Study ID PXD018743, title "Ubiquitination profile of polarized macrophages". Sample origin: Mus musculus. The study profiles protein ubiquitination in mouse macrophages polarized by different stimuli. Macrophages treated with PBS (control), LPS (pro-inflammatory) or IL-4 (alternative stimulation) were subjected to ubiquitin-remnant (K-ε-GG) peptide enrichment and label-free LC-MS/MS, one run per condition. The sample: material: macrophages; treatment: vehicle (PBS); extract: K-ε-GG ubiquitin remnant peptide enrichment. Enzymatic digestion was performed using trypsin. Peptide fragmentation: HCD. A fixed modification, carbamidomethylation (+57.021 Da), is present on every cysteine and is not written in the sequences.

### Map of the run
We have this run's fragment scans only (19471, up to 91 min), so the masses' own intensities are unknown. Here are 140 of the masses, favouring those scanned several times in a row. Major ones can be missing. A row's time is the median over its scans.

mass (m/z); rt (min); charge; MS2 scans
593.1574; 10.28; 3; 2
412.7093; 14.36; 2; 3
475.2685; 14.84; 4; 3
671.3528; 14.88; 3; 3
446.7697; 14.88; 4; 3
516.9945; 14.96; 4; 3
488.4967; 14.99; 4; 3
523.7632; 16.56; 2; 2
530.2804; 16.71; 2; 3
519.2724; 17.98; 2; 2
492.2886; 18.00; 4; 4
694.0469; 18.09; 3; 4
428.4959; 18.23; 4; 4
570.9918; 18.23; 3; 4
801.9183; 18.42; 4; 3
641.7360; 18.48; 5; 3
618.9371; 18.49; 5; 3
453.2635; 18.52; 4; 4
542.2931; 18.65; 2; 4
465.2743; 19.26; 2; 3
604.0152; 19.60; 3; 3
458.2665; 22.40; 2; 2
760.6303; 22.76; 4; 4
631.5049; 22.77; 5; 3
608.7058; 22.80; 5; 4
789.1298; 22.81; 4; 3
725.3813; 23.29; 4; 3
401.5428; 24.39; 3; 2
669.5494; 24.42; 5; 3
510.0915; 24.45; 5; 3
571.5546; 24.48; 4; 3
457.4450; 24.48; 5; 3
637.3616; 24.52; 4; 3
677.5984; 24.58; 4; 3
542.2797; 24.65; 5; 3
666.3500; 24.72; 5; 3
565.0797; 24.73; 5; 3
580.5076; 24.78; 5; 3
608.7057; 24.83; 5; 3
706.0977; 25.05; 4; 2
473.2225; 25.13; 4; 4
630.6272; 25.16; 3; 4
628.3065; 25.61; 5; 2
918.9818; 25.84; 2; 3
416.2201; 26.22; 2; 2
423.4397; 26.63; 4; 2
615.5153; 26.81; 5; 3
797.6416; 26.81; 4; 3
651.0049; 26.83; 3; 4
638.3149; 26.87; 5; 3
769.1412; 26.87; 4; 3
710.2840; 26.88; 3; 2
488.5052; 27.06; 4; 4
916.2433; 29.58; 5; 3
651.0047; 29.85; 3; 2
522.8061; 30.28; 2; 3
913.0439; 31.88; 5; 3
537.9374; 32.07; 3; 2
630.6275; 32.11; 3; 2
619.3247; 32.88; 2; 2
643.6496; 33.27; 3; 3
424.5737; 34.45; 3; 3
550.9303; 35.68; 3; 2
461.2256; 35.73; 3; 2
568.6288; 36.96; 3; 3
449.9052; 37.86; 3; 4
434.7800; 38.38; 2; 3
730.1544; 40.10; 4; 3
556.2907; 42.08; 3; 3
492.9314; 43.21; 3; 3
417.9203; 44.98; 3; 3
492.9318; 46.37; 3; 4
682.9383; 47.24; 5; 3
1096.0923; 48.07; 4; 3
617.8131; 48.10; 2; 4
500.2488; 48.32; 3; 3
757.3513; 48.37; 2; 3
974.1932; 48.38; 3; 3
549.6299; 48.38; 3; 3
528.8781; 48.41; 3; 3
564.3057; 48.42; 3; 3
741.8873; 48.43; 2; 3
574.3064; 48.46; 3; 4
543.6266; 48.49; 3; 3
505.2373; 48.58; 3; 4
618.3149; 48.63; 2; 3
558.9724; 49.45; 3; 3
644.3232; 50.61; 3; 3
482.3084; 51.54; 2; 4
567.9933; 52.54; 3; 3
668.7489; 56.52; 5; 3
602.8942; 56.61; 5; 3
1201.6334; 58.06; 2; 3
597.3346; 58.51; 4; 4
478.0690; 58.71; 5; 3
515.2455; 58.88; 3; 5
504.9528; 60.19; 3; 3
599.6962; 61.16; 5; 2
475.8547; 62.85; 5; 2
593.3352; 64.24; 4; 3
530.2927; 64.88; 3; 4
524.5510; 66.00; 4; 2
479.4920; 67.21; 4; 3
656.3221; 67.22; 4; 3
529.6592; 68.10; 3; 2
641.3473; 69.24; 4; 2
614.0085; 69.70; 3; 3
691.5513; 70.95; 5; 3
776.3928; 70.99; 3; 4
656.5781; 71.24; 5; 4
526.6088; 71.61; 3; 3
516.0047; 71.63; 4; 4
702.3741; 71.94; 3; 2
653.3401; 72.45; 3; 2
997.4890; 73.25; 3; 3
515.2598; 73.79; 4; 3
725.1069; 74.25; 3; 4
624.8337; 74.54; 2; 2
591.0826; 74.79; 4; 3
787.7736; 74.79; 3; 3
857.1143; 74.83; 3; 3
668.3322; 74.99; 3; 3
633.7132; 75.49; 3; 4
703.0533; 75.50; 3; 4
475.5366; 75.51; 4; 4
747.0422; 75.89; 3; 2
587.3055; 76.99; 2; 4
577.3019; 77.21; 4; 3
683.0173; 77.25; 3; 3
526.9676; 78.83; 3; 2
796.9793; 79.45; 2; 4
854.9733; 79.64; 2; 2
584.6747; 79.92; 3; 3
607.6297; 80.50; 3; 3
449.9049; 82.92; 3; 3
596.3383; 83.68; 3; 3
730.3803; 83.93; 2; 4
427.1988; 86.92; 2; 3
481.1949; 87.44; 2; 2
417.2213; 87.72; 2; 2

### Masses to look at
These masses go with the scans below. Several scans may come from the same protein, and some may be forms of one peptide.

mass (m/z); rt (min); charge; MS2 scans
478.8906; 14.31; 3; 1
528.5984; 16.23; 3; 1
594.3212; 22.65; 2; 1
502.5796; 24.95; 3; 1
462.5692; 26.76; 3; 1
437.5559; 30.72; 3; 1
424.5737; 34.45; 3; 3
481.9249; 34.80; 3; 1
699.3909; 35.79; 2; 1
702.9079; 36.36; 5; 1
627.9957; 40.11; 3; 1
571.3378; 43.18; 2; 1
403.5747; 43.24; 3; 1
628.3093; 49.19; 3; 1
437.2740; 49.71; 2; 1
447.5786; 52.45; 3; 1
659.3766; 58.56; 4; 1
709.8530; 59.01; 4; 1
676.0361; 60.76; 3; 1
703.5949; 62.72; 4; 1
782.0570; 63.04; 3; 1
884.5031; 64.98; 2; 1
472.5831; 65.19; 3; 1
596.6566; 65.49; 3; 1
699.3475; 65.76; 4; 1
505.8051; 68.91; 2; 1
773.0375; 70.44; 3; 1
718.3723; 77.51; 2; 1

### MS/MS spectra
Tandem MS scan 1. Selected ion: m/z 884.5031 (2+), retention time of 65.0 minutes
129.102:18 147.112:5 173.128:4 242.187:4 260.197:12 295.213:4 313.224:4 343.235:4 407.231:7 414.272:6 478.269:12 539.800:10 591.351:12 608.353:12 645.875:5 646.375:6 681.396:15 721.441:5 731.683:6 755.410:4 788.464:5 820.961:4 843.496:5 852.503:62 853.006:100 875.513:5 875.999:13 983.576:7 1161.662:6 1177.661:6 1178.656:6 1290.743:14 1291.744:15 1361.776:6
Peak labels: 147.112: y1, 260.197: y2, 407.231: y3, 478.269: y4, 591.351: y5, 313.224: b3, 414.272: b4, 608.353: b6, 721.441: b7, 539.800: b10 2+, 1177.661: b11, 1290.743: b12, 645.875: b12 2+, 1361.776: b13, 681.396: b13 2+, 129.102: y1-H2O, 242.187: y2-H2O, 343.235: y3-CH4SO, 983.576: y9-CH4SO, 295.213: b3-H2O, 852.503: precursor-CH4SO 2+, 875.513: precursor-H2O 2+, 875.999: precursor-NH3 2+, 646.375: b12 2+ isotope, 853.006: precursor-CH4SO 2+ isotope, 1178.656: b11 isotope, 1291.744: b12 isotope
Peptide call: KALTGHLEEVVLAM[+15.9949]LK
Reliability: firm, 99%
Alternative assignments: none close
Protein: Annexin A1 (Anxa1, P10107)

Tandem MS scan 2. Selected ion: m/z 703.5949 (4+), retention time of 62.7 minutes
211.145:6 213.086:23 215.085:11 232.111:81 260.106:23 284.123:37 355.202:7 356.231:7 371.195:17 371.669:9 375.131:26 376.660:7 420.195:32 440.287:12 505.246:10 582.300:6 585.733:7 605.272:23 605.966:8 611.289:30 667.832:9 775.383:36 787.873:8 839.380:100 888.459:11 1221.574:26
Peak labels: 605.272: y5, 371.669: y6 2+, 839.380: y7, 420.195: y7 2+, 505.246: y9 2+, 1221.574: y11, 611.289: y11 2+, 667.832: y12 2+, 260.106: b2, 375.131: b3, 775.383: y7-CH4SO, 787.873: y14-NH3 2+, 232.111: a2, 211.145: internal-LP, 213.086: internal-PD, 284.123: internal-PDA, 356.231: internal-LK[+114.0429], 371.195: internal-LQE
Peptide call: CVDFQTLK[+114.0429]LQELPDAVPHGEM[+15.9949]PR as its M+1 isotope
Reliability: good, 85%
Alternative assignments: none close
Protein: DNA replication licensing factor MCM5 (Mcm5, P49718)

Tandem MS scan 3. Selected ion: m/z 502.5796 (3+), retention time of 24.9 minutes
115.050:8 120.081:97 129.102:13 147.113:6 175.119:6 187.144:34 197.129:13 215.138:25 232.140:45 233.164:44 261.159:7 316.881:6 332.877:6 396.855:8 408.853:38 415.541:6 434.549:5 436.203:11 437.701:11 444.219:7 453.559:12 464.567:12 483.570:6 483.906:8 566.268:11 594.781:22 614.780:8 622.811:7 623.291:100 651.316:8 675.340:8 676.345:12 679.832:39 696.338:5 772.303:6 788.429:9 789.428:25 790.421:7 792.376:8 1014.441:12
Peak labels: 175.119: y1, 232.140: y2, 444.219: y4, 437.701: y7 2+, 623.291: y9 2+, 679.832: y10 2+, 453.559: y10 3+, 261.159: b2, 614.780: y9-NH3 2+, 233.164: a2, 120.081: F immonium
Peptide call: FLK[+114.0429]ENCRPDGR
Reliability: firm, 98%
Alternative assignments: none close
Protein: Exosome complex component RRP43 (Exosc8, Q9D753)

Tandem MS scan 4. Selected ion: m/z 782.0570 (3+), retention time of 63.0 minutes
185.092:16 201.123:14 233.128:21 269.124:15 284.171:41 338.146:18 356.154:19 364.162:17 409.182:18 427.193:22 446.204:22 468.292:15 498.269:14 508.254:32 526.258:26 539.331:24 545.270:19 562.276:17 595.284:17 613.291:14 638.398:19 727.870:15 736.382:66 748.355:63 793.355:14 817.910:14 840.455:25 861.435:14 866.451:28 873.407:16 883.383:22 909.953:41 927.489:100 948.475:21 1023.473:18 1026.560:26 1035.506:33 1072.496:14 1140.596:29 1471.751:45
Peak labels: 284.171: y2, 468.292: y4, 539.331: y5, 638.398: y6, 840.455: y8, 927.489: y9, 1026.560: y10, 1140.596: y11, 1471.751: y14, 736.382: y14 2+, 817.910: y15 2+, 909.953: y17 2+, 269.124: b4, 356.154: b5, 427.193: b6, 526.258: b7, 613.291: b8, 873.407: b10, 727.870: y14-NH3 2+, 338.146: b5-H2O, 409.182: b6-H2O, 508.254: b7-H2O, 595.284: b8-H2O, 498.269: a7, 185.092: internal-SP, 446.204: internal-PSFN, 545.270: internal-PSFNV
Peptide call: GGPGSAVSPYPSFNVSSDVAALHK
Reliability: firm, 99%
Alternative assignments: none close
Protein: Annexin A1 (Anxa1, P10107)

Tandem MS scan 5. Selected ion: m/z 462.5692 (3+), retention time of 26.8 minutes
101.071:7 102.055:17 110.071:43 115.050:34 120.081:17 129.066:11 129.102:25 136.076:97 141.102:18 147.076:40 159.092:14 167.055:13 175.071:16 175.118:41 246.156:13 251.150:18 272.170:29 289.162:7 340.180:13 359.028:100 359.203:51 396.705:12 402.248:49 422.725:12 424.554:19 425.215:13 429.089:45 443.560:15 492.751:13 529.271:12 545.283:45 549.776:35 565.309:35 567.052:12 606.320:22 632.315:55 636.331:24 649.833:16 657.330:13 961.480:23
Peak labels: 175.118: y1, 272.170: y2, 359.203: y3, 545.283: y4, 632.315: y5, 961.480: y7, 549.776: y8 2+, 606.320: y9 2+, 649.833: y10 2+, 175.071: b2, 425.215: b4, 147.076: a2, 251.150: internal-LH, 110.071: H immonium, 159.092: W immonium
Peptide call: SSLHSK[+114.0429]SWSPR
Reliability: firm, 99%
Alternative assignments: none close
Protein: Microtubule cross-linking factor 2 (Mtcl2, E1U8D0)

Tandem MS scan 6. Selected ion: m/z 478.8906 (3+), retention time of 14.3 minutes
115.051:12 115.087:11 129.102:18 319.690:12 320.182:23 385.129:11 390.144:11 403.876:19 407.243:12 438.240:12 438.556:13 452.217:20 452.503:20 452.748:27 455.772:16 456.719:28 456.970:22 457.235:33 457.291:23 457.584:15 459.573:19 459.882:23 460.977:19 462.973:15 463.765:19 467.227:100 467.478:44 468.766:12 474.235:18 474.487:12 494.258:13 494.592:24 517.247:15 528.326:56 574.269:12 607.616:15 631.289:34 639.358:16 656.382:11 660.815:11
Peak labels: 457.291: y4, 528.326: y5, 656.382: y6, 390.144: b5 2+, 129.102: y1-H2O, 639.358: y6-NH3, 320.182: y6-NH3 2+
Peptide call: K[+114.0429]CNM[+15.9949]DQAGRPK
Reliability: good, 90%
Alternative assignments: none close
Protein: DNA replication licensing factor MCM5 (Mcm5, P49718)

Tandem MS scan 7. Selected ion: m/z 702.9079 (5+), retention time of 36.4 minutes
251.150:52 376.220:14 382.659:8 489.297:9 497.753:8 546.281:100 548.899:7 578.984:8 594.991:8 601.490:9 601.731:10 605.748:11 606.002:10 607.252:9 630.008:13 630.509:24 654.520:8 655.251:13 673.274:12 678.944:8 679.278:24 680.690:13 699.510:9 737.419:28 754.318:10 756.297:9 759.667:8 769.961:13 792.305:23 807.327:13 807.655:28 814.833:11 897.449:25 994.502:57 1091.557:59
Peak labels: 376.220: y3, 489.297: y4, 737.419: y6, 897.449: y7, 994.502: y8, 497.753: y8 2+, 1091.557: y9, 546.281: y9 2+, 251.150: b2, 655.251: b5, 792.305: b6, 673.274: b16 3+, 807.327: b18 3+, 699.510: precursor-NH3 5+, 807.655: b18 3+ isotope
Peptide call: IHECDHPVYHSCHSEEK[+114.0429]CPPCTFLTQK
Reliability: good, 90%
Alternative assignments: none close
Protein: Transcriptional repressor NF-X1 (Nfx1, B1AY10)

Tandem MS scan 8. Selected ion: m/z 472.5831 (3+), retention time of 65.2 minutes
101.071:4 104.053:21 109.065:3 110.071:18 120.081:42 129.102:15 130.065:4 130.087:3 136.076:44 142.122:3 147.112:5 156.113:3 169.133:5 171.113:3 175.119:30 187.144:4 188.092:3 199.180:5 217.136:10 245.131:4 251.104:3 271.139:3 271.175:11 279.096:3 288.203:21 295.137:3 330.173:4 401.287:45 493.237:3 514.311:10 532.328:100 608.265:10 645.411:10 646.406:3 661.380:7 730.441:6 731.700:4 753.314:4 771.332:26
Peak labels: 175.119: y1, 288.203: y2, 401.287: y3, 532.328: y4, 645.411: y5, 330.173: b2, 493.237: b3, 608.265: b4, 771.332: b5, 271.175: y2-NH3, 753.314: b5-H2O, 217.136: internal-LM-CO, 245.131: internal-LM, 251.104: internal-YD-CO, 279.096: internal-YD, 104.053: M immonium, 136.076: Y immonium
Peptide call: SK[+114.0429]YDYLMILR
Reliability: firm, 99%
Alternative assignments: none close
Protein: Terminal nucleotidyltransferase 5C (Tent5c, Q5SSF7)

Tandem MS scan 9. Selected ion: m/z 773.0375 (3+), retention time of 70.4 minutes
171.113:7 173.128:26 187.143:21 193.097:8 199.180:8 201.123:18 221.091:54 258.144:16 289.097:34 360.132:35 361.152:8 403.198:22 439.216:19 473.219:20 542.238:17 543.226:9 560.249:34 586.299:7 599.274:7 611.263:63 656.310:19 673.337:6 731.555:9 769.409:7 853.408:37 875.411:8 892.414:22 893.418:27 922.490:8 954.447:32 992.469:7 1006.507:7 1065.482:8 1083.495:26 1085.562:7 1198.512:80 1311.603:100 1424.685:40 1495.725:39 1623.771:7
Peak labels: 439.216: y3, 611.263: y5, 853.408: y6, 954.447: y7, 1083.495: y8, 1198.512: y9, 1311.603: y10, 656.310: y10 2+, 1424.685: y11, 1495.725: y12, 1623.771: y13, 892.414: y14 2+, 992.469: y16 2+, 221.091: b2, 893.418: b8, 1006.507: b9, 258.144: y2-H2O, 1065.482: y8-H2O, 403.198: b4-H2O, 875.411: b8-H2O, 193.097: a2, 171.113: internal-GI, 173.128: internal-IS-CO, 201.123: internal-IS, 289.097: internal-CQ, 360.132: internal-CQA, 361.152: internal-SLC, 473.219: internal-LCQA
Peptide call: YGISLCQAILDETK[+114.0429]GDYEK
Reliability: firm, 99%
Alternative assignments: none close
Protein: Annexin A1 (Anxa1, P10107)

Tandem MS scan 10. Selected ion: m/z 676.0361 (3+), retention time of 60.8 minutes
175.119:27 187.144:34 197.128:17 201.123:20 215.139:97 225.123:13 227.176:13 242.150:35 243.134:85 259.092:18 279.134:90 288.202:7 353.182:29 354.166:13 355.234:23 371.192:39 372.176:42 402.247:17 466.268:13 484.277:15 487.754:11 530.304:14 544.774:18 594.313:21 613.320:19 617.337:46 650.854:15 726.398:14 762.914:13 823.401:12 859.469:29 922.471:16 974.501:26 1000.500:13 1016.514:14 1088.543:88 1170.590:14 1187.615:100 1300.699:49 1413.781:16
Peak labels: 175.119: y1, 288.202: y2, 402.247: y3, 530.304: y4, 617.337: y5, 859.469: y6, 974.501: y7, 487.754: y7 2+, 1088.543: y8, 544.774: y8 2+, 1187.615: y9, 594.313: y9 2+, 1300.699: y10, 650.854: y10 2+, 1413.781: y11, 243.134: b2, 372.176: b3, 613.320: b5, 726.398: b6, 1170.590: y9-NH3, 762.914: y12-NH3 2+, 225.123: b2-H2O, 354.166: b3-H2O, 215.139: a2, 227.176: internal-LI, 242.150: internal-LQ, 259.092: internal-EE, 353.182: internal-ELQ-H2O, 355.234: internal-LQL, 371.192: internal-ELQ, 484.277: internal-ELQL
Peptide call: IEELQLIVNDK[+114.0429]SQNLR
Reliability: firm, 99%
Alternative assignments: none close
Protein: 26S proteasome regulatory subunit 8 (Psmc5, P62196)

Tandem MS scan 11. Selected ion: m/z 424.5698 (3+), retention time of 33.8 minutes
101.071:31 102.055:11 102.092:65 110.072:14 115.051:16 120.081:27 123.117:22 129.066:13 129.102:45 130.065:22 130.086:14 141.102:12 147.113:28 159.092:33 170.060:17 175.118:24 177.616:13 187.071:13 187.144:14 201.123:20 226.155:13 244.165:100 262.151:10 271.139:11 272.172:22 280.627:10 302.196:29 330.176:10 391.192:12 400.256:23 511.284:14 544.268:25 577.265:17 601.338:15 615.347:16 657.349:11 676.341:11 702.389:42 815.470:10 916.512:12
Peak labels: 147.113: y1, 244.165: y2, 400.256: y4, 615.347: y6, 330.176: b2, 544.268: b4, 657.349: b5, 129.102: y1-H2O, 130.086: y1-NH3, 226.155: y2-H2O, 511.284: y5-NH3, 101.071: Q immonium
Peptide call: SK[+114.0429]VDISQGVPK
Reliability: firm, 99%
Alternative assignments: none close
Protein: 60S ribosomal export protein NMD3 (Nmd3, Q99L48)

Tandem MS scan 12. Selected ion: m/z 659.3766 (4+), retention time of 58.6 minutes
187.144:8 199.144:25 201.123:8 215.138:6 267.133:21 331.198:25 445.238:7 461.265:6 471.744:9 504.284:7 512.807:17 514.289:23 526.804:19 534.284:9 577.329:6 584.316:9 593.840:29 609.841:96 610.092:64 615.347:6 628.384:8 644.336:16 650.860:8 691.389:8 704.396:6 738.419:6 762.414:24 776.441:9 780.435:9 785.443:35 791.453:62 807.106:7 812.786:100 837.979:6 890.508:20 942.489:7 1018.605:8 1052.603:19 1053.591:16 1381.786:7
Peak labels: 331.198: y3, 445.238: y4, 615.347: y6, 762.414: y7, 890.508: y8, 1018.605: y9, 1381.786: y12, 691.389: y12 2+, 461.265: y12 3+, 776.441: y14 2+, 780.435: y21 3+, 812.786: y22 3+, 609.841: y22 4+, 199.144: b2, 610.092: y22 4+ isotope
Peptide call: VVPGNRVTIM[+15.9949]GIYSIKKFGLNPSK
Reliability: good, 90%
Alternative assignments: none close
Protein: DNA replication licensing factor MCM5 (Mcm5, P49718)

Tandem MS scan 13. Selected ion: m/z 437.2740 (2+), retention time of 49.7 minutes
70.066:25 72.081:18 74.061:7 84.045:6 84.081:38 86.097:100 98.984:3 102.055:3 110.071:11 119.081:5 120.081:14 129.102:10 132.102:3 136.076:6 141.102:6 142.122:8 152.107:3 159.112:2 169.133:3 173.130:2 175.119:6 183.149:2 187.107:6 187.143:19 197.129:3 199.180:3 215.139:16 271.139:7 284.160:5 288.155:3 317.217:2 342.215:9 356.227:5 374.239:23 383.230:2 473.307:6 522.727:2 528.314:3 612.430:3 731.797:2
Peak labels: no ion series assigned
Peptide call: not identified

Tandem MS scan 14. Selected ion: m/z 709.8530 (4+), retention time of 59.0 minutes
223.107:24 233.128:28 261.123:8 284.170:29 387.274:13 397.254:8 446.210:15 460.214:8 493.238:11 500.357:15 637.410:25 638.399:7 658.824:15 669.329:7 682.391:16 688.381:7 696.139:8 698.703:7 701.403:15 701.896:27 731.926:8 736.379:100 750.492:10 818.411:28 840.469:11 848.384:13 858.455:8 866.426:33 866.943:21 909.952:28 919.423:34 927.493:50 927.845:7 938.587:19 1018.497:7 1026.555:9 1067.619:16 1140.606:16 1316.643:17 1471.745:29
Compared with scan 4, the neutral mass is about 492.23 Da heavier. Recurring here: scan 4's y6, y8, y9, y10, y11, y14, y14 2+ and y17 2+. Moved by the same mass: that scan's b5 to 848.384 (b8 here), b6 to 919.423 (b9 here), b7 to 1018.497 (b10 here).
Peak labels: 284.170: y2, 397.254: y3, 638.399: y6, 840.469: y8, 927.493: y9, 1026.555: y10, 1140.606: y11, 1471.745: y14, 736.379: y14 2+, 866.426: y16 2+, 909.952: y17 2+, 493.238: b3, 848.384: b8, 919.423: b9, 460.214: b9 2+, 1018.497: b10, 223.107: a2, 233.128: internal-PY-CO, 261.123: internal-PY
Peptide call: SYK[+114.0429]GGPGSAVSPYPSFNVSSDVAALHK
Reliability: firm, 99%
Alternative assignments: none close
Protein: Annexin A1 (Anxa1, P10107)

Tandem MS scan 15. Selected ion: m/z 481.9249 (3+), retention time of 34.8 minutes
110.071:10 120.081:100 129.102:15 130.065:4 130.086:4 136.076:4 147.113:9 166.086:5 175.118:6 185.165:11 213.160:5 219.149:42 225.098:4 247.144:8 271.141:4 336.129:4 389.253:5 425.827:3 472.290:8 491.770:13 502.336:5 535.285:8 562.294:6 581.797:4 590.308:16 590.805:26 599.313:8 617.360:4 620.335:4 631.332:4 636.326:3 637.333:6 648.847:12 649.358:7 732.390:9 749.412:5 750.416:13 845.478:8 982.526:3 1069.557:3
Peak labels: 147.113: y1, 389.253: y2, 502.336: y3, 617.360: y4, 732.390: y5, 845.478: y6, 982.526: y7, 491.770: y7 2+, 1069.557: y8, 535.285: y8 2+, 599.313: y9 2+, 648.847: y10 2+, 247.144: b2, 129.102: y1-H2O, 130.086: y1-NH3, 590.308: y9-H2O 2+, 590.805: y9-NH3 2+, 219.149: a2, 225.098: internal-SH, 110.071: H immonium, 120.081: F immonium
Peptide call: FVQSHLDDLK[+114.0429]K
Reliability: firm, 99%
Alternative assignments: none close
Protein: RRP12-like protein (Rrp12, Q6P5B0)

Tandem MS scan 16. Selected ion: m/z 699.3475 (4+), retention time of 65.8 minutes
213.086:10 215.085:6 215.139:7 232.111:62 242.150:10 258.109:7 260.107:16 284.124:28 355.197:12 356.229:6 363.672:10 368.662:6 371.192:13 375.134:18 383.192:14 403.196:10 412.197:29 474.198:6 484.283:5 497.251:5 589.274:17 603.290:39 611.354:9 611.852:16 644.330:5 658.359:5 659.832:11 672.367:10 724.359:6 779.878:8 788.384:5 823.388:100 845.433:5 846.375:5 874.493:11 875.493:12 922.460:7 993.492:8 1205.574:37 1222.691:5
Peak labels: 589.274: y5, 363.672: y6 2+, 823.388: y7, 412.197: y7 2+, 922.460: y8, 993.492: y9, 497.251: y9 2+, 1205.574: y11, 603.290: y11 2+, 659.832: y12 2+, 724.359: y13 2+, 788.384: y14 2+, 644.330: y16 3+, 260.107: b2, 375.134: b3, 403.196: y7-H2O 2+, 779.878: y14-NH3 2+, 846.375: b7-H2O, 232.111: a2, 213.086: internal-PD, 215.139: internal-TL, 242.150: internal-LQ, 258.109: internal-QE, 284.124: internal-PDA, 356.229: internal-LK[+114.0429], 371.192: internal-LQE, 383.192: internal-PDAV
Peptide call: CVDFQTLK[+114.0429]LQELPDAVPHGEMPR
Reliability: firm, 99%
Alternative assignments: none close
Protein: DNA replication licensing factor MCM5 (Mcm5, P49718)

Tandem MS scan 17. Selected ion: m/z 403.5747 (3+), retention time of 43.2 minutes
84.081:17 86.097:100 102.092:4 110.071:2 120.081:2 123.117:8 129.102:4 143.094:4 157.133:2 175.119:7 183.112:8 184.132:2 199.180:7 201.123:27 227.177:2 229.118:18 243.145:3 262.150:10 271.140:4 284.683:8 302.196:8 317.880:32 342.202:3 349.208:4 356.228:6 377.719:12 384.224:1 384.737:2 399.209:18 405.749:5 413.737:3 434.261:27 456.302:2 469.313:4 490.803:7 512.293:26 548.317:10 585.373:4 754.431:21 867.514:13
Peak labels: 175.119: y1, 262.150: y2, 399.209: y3, 512.293: y4, 754.431: y5, 377.719: y5 2+, 867.514: y6, 434.261: y6 2+, 490.803: y7 2+, 548.317: y8 2+, 229.118: b2, 342.202: b3, 201.123: a2, 199.180: internal-IL-CO, 227.177: internal-IL, 356.228: internal-LK[+114.0429], 469.313: internal-ILK[+114.0429], 86.097: L/I immonium, 110.071: H immonium
Peptide call: LDILK[+114.0429]IHSR
Reliability: firm, 99%
Alternative assignments: none close
Protein: 26S proteasome regulatory subunit 8 (Psmc5, P62196)

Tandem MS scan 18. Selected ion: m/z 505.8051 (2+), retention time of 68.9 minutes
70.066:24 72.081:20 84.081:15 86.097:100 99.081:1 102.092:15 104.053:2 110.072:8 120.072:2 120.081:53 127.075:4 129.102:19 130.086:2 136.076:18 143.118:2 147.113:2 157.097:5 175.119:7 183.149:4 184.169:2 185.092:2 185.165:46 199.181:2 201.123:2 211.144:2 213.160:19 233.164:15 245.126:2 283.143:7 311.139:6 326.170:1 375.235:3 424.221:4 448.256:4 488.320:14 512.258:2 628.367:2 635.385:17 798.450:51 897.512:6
Peak labels: 175.119: y1, 375.235: y3, 488.320: y4, 635.385: y5, 798.450: y6, 897.512: y7, 213.160: b2, 245.126: y2-NH3, 185.165: a2, 201.123: internal-LS, 283.143: internal-YF-CO, 311.139: internal-YF, 424.221: internal-YFI, 72.081: V immonium, 86.097: L/I immonium, 120.081: F immonium, 136.076: Y immonium
Peptide call: IVYFILSR
Reliability: firm, 99%
Alternative assignments: none close
Protein: Anoctamin-6 (Ano6, Q6P9J9)

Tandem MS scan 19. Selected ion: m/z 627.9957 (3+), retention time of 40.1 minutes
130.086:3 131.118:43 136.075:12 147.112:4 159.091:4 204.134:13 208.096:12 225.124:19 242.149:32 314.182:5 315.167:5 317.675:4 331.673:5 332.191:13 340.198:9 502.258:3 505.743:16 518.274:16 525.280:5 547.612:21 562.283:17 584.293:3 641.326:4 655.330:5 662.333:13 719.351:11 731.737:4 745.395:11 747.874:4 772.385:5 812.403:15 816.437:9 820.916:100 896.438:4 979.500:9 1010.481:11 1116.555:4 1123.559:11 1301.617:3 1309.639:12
Peak labels: 147.112: y1, 204.134: y2, 332.191: y3, 518.274: y4, 745.395: y6, 816.437: y7, 979.500: y8, 1116.555: y9, 1301.617: y11, 772.385: y12 2+, 820.916: y13 2+, 547.612: y13 3+, 242.149: b2, 130.086: y1-NH3, 314.182: y3-H2O, 315.167: y3-NH3, 812.403: y13-NH3 2+, 225.124: b2-NH3, 340.198: internal-PK[+114.0429], 525.280: internal-QPK[+114.0429]G, 662.333: internal-PK[+114.0429]GQH, 136.075: Y immonium, 159.091: W immonium
Peptide call: LQPK[+114.0429]GQHYANIWQGK
Reliability: firm, 99%
Alternative assignments: none close
Protein: Formylglycine-generating enzyme (Sumf1, Q8R0F3)

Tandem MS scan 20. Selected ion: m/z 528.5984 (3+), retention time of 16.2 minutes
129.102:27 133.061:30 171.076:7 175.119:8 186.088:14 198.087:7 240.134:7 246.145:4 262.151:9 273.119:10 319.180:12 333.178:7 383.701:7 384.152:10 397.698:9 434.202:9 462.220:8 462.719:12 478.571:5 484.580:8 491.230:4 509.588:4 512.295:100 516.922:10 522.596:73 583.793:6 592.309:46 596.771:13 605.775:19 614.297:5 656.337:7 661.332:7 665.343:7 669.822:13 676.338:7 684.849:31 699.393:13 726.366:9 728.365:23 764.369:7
Peak labels: 175.119: y1, 699.393: y5, 512.295: y8 2+, 592.309: y9 2+, 656.337: y10 2+, 684.849: y11 2+, 728.365: y12 2+, 273.119: b3, 583.793: y9-NH3 2+, 676.338: y11-NH3 2+, 198.087: b2-H2O, 384.152: b4-NH3, 434.202: b8-H2O 2+, 522.596: precursor-H2O 3+, 186.088: internal-GQ
Peptide call: QSGQCPARPGK[+114.0429]QR
Reliability: firm, 98%
Alternative assignments: none close
Protein: DNA damage-inducible transcript 3 protein (Ddit3, P35639)

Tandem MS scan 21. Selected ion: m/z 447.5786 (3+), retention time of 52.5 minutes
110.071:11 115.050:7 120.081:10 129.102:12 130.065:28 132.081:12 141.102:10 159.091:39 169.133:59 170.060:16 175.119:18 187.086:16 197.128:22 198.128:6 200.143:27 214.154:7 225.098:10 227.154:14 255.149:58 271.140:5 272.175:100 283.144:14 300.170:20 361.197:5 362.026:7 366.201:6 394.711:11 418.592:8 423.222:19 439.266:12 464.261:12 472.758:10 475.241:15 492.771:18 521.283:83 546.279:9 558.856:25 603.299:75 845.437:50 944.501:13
Peak labels: 175.119: y1, 361.197: y2, 475.241: y3, 546.279: y4, 603.299: y5, 845.437: y6, 423.222: y6 2+, 944.501: y7, 472.758: y7 2+, 521.283: y8 2+, 300.170: b2, 272.175: a2, 169.133: internal-PV-CO, 197.128: internal-PV, 439.266: internal-PVK[+114.0429], 159.091: W immonium
Peptide call: WLPVK[+114.0429]GANWR
Reliability: firm, 99%
Alternative assignments: none close
Protein: Formylglycine-generating enzyme (Sumf1, Q8R0F3)

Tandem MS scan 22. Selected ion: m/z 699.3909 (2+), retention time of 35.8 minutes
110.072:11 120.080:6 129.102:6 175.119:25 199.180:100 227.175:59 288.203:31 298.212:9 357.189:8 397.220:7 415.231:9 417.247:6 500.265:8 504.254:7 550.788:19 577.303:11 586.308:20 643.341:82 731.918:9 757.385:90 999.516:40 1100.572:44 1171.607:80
Peak labels: 175.119: y1, 288.203: y2, 417.247: y3, 643.341: y5, 757.385: y6, 999.516: y7, 500.265: y7 2+, 1100.572: y8, 550.788: y8 2+, 1171.607: y9, 586.308: y9 2+, 227.175: b2, 298.212: b3, 577.303: y9-H2O 2+, 199.180: a2, 357.189: internal-K[+114.0429]N, 397.220: internal-ATK[+114.0429]-H2O, 415.231: internal-ATK[+114.0429]
Peptide call: LIATK[+114.0429]NPEEIR
Reliability: firm, 99%
Alternative assignments: none close
Protein: Terminal nucleotidyltransferase 5C (Tent5c, Q5SSF7)

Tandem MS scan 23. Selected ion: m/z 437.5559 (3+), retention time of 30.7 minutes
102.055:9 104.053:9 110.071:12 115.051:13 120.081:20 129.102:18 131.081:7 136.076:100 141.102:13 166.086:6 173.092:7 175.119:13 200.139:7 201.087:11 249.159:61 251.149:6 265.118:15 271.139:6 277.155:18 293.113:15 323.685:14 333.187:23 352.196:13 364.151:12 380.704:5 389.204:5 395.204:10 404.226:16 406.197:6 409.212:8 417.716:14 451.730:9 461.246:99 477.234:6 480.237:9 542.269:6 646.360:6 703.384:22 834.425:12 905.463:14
Peak labels: 175.119: y1, 333.187: y3, 404.226: y4, 461.246: y5, 703.384: y6, 352.196: y6 2+, 834.425: y7, 417.716: y7 2+, 905.463: y8, 277.155: b2, 406.197: b3, 477.234: b4, 249.159: a2, 173.092: internal-EA-CO, 201.087: internal-EA, 265.118: internal-YE-CO, 293.113: internal-YE, 364.151: internal-YEA, 102.055: E immonium, 104.053: M immonium, 136.076: Y immonium
Peptide call: LYEAMK[+114.0429]GAGTR
Reliability: firm, 99%
Alternative assignments: none close
Protein: Annexin A1 (Anxa1, P10107)

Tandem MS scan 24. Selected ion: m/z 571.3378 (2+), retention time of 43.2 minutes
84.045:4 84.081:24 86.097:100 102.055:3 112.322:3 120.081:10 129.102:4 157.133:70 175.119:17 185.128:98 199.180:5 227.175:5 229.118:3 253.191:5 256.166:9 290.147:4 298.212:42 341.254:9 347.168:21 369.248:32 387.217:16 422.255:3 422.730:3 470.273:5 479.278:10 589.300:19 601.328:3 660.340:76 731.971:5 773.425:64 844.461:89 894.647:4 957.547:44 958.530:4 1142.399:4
Peak labels: 175.119: y1, 290.147: y2, 347.168: y3, 589.300: y4, 660.340: y5, 773.425: y6, 387.217: y6 2+, 844.461: y7, 422.730: y7 2+, 957.547: y8, 479.278: y8 2+, 185.128: b2, 298.212: b3, 369.248: b4, 470.273: y8-H2O 2+, 157.133: a2, 341.254: a4, 199.180: internal-LL-CO, 227.175: internal-LL, 256.166: internal-ALA, 86.097: L/I immonium
Peptide call: ALLALAK[+114.0429]GDR
Reliability: firm, 99%
Alternative assignments: none close
Protein: Annexin A1 (Anxa1, P10107)

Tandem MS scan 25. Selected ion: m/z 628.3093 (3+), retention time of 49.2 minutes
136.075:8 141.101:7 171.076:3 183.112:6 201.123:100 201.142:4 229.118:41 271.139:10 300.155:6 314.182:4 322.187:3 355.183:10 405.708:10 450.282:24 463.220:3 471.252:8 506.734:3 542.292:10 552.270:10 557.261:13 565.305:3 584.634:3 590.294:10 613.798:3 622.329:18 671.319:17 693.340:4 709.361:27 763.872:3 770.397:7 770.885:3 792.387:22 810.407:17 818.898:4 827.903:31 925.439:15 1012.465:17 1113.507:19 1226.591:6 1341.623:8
Peak labels: 450.282: y3, 565.305: y4, 622.329: y5, 709.361: y6, 355.183: y6 2+, 810.407: y7, 405.708: y7 2+, 925.439: y8, 463.220: y8 2+, 1012.465: y9, 506.734: y9 2+, 1113.507: y10, 557.261: y10 2+, 1226.591: y11, 613.798: y11 2+, 1341.623: y12, 671.319: y12 2+, 792.387: y13 2+, 827.903: y14 2+, 552.270: y14 3+, 229.118: b2, 300.155: b3, 542.292: b4, 770.397: b6, 818.898: y14-H2O 2+, 201.123: a2, 314.182: internal-AK[+114.0429], 471.252: internal-K[+114.0429]DI
Peptide call: DLAK[+114.0429]DITSDTSGDFRK
Reliability: firm, 99%
Alternative assignments: none close
Protein: Annexin A1 (Anxa1, P10107)

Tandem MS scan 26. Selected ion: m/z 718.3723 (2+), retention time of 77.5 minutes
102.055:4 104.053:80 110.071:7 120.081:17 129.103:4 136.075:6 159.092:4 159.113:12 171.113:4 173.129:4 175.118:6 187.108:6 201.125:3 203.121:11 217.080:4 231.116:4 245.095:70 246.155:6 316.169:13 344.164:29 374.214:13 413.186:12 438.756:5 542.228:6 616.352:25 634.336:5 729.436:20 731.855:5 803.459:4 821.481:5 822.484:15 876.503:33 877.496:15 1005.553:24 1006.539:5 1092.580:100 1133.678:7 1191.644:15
Peak labels: 175.118: y1, 246.155: y2, 374.214: y3, 616.352: y4, 729.436: y5, 876.503: y6, 438.756: y6 2+, 1005.553: y7, 1092.580: y8, 1191.644: y9, 245.095: b2, 344.164: b3, 413.186: b4-H2O, 542.228: b5-H2O, 316.169: a3, 159.113: internal-VS-CO, 187.108: internal-VS, 203.121: internal-MV-CO, 217.080: internal-SE, 231.116: internal-MV, 102.055: E immonium, 104.053: M immonium, 120.081: F immonium
Peptide call: [+42.0106]-AMVSEFLK[+114.0429]QAR
Reliability: firm, 99%
Alternative assignments: none close
Protein: Annexin A1 (Anxa1, P10107)

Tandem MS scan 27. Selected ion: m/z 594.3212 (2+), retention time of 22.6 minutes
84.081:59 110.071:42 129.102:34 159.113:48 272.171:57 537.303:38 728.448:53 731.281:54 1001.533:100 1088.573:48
Peak labels: 272.171: y2, 728.448: y5, 1001.533: y8, 1088.573: y9, 159.113: a2
Peptide call: VSGSEK[+114.0429]ITPR
Reliability: good, 90%
Alternative assignments: none close
Protein: Anoctamin-6 (Ano6, Q6P9J9)

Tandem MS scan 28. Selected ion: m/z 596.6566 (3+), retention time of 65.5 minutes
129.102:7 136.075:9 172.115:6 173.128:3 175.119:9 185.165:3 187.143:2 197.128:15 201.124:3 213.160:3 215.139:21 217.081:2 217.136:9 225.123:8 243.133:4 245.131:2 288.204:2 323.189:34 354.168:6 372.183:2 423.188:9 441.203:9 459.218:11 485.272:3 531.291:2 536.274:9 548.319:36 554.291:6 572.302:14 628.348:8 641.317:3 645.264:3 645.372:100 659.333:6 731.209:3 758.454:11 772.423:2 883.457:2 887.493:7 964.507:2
Peak labels: 175.119: y1, 288.204: y2, 548.319: y4, 645.372: y5, 323.189: y5 2+, 758.454: y6, 887.493: y7, 243.133: b2, 372.183: b3, 572.302: b5, 659.333: b6, 531.291: y4-NH3, 628.348: y5-NH3, 225.123: b2-H2O, 354.168: b3-H2O, 441.203: b4-H2O, 554.291: b5-H2O, 641.317: b6-H2O, 883.457: b7-H2O, 215.139: a2, 173.128: internal-SL-CO, 201.124: internal-SL, 217.081: internal-ES, 459.218: internal-SK[+114.0429]E, 485.272: internal-K[+114.0429]EL, 136.075: Y immonium
Peptide call: ELESLSK[+114.0429]ELPPYLR
Reliability: firm, 99%
Alternative assignments: none close
Protein: Ubiquitin/ISG15-conjugating enzyme E2 L6 (Ube2l6, Q9QZU9)

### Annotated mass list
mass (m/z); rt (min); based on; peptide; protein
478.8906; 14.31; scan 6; K[+114.0429]CNM[+15.9949]DQAGRPK; Mcm5
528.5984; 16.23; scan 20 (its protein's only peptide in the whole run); QSGQCPARPGK[+114.0429]QR; Ddit3 (rests on one peptide)
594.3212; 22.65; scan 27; VSGSEK[+114.0429]ITPR; Ano6
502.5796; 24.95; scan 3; FLK[+114.0429]ENCRPDGR; Exosc8
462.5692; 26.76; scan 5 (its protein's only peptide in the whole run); SSLHSK[+114.0429]SWSPR; Mtcl2 (rests on one peptide)
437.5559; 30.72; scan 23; LYEAMK[+114.0429]GAGTR; Anxa1
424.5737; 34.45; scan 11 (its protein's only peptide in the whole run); SK[+114.0429]VDISQGVPK; Nmd3 (rests on one peptide)
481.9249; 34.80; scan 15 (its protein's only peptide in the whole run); FVQSHLDDLK[+114.0429]K; Rrp12 (rests on one peptide)
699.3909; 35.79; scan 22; LIATK[+114.0429]NPEEIR; Tent5c
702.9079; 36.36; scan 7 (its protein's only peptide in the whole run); IHECDHPVYHSCHSEEK[+114.0429]CPPCTFLTQK; Nfx1 (rests on one peptide)
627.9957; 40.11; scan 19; LQPK[+114.0429]GQHYANIWQGK; Sumf1
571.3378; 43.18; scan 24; ALLALAK[+114.0429]GDR; Anxa1
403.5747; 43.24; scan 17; LDILK[+114.0429]IHSR; Psmc5
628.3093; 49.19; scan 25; DLAK[+114.0429]DITSDTSGDFRK; Anxa1
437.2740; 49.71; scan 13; not assigned; -
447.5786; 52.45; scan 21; WLPVK[+114.0429]GANWR; Sumf1
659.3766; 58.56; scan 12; VVPGNRVTIM[+15.9949]GIYSIKKFGLNPSK; Mcm5
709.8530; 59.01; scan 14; SYK[+114.0429]GGPGSAVSPYPSFNVSSDVAALHK; Anxa1
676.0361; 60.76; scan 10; IEELQLIVNDK[+114.0429]SQNLR; Psmc5
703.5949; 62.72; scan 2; CVDFQTLK[+114.0429]LQELPDAVPHGEM[+15.9949]PR as its M+1 isotope; Mcm5
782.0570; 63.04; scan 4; GGPGSAVSPYPSFNVSSDVAALHK; Anxa1
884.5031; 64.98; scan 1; KALTGHLEEVVLAM[+15.9949]LK; Anxa1
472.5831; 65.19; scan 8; SK[+114.0429]YDYLMILR; Tent5c
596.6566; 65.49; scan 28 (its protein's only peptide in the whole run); ELESLSK[+114.0429]ELPPYLR; Ube2l6 (rests on one peptide)
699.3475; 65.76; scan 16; CVDFQTLK[+114.0429]LQELPDAVPHGEMPR; Mcm5
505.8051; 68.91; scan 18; IVYFILSR; Ano6
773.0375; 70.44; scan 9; YGISLCQAILDETK[+114.0429]GDYEK; Anxa1
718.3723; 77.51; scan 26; [+42.0106]-AMVSEFLK[+114.0429]QAR; Anxa1

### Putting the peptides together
- Scans 1, 4, 9, 14, 23, 24, 25 and 26: 8 peptides of Annexin A1 (Anxa1, P10107). These scans cover residues 2-12, 27-53, 98-113, 163-188, 282-292 and 319-337 of its 346 residues.
- Scans 2, 6, 12 and 16: 3 peptides of DNA replication licensing factor MCM5 (Mcm5, P49718). These scans cover residues 196-206, 221-243 and 257-280 of its 734 residues.
- Scans 8 and 22: 2 peptides of Terminal nucleotidyltransferase 5C (Tent5c, Q5SSF7). These scans cover residues 230-240 and 302-311 of its 391 residues.
- Scans 10 and 17: 2 peptides of 26S proteasome regulatory subunit 8 (Psmc5, P62196). These scans cover residues 28-43 and 326-334 of its 406 residues.
- Scans 18 and 27: 2 peptides of Anoctamin-6 (Ano6, Q6P9J9). These scans cover residues 212-219 and 640-649 of its 911 residues.
- Scans 19 and 21: 2 peptides of Formylglycine-generating enzyme (Sumf1, Q8R0F3). These scans cover residues 178-187 and 248-262 of its 372 residues.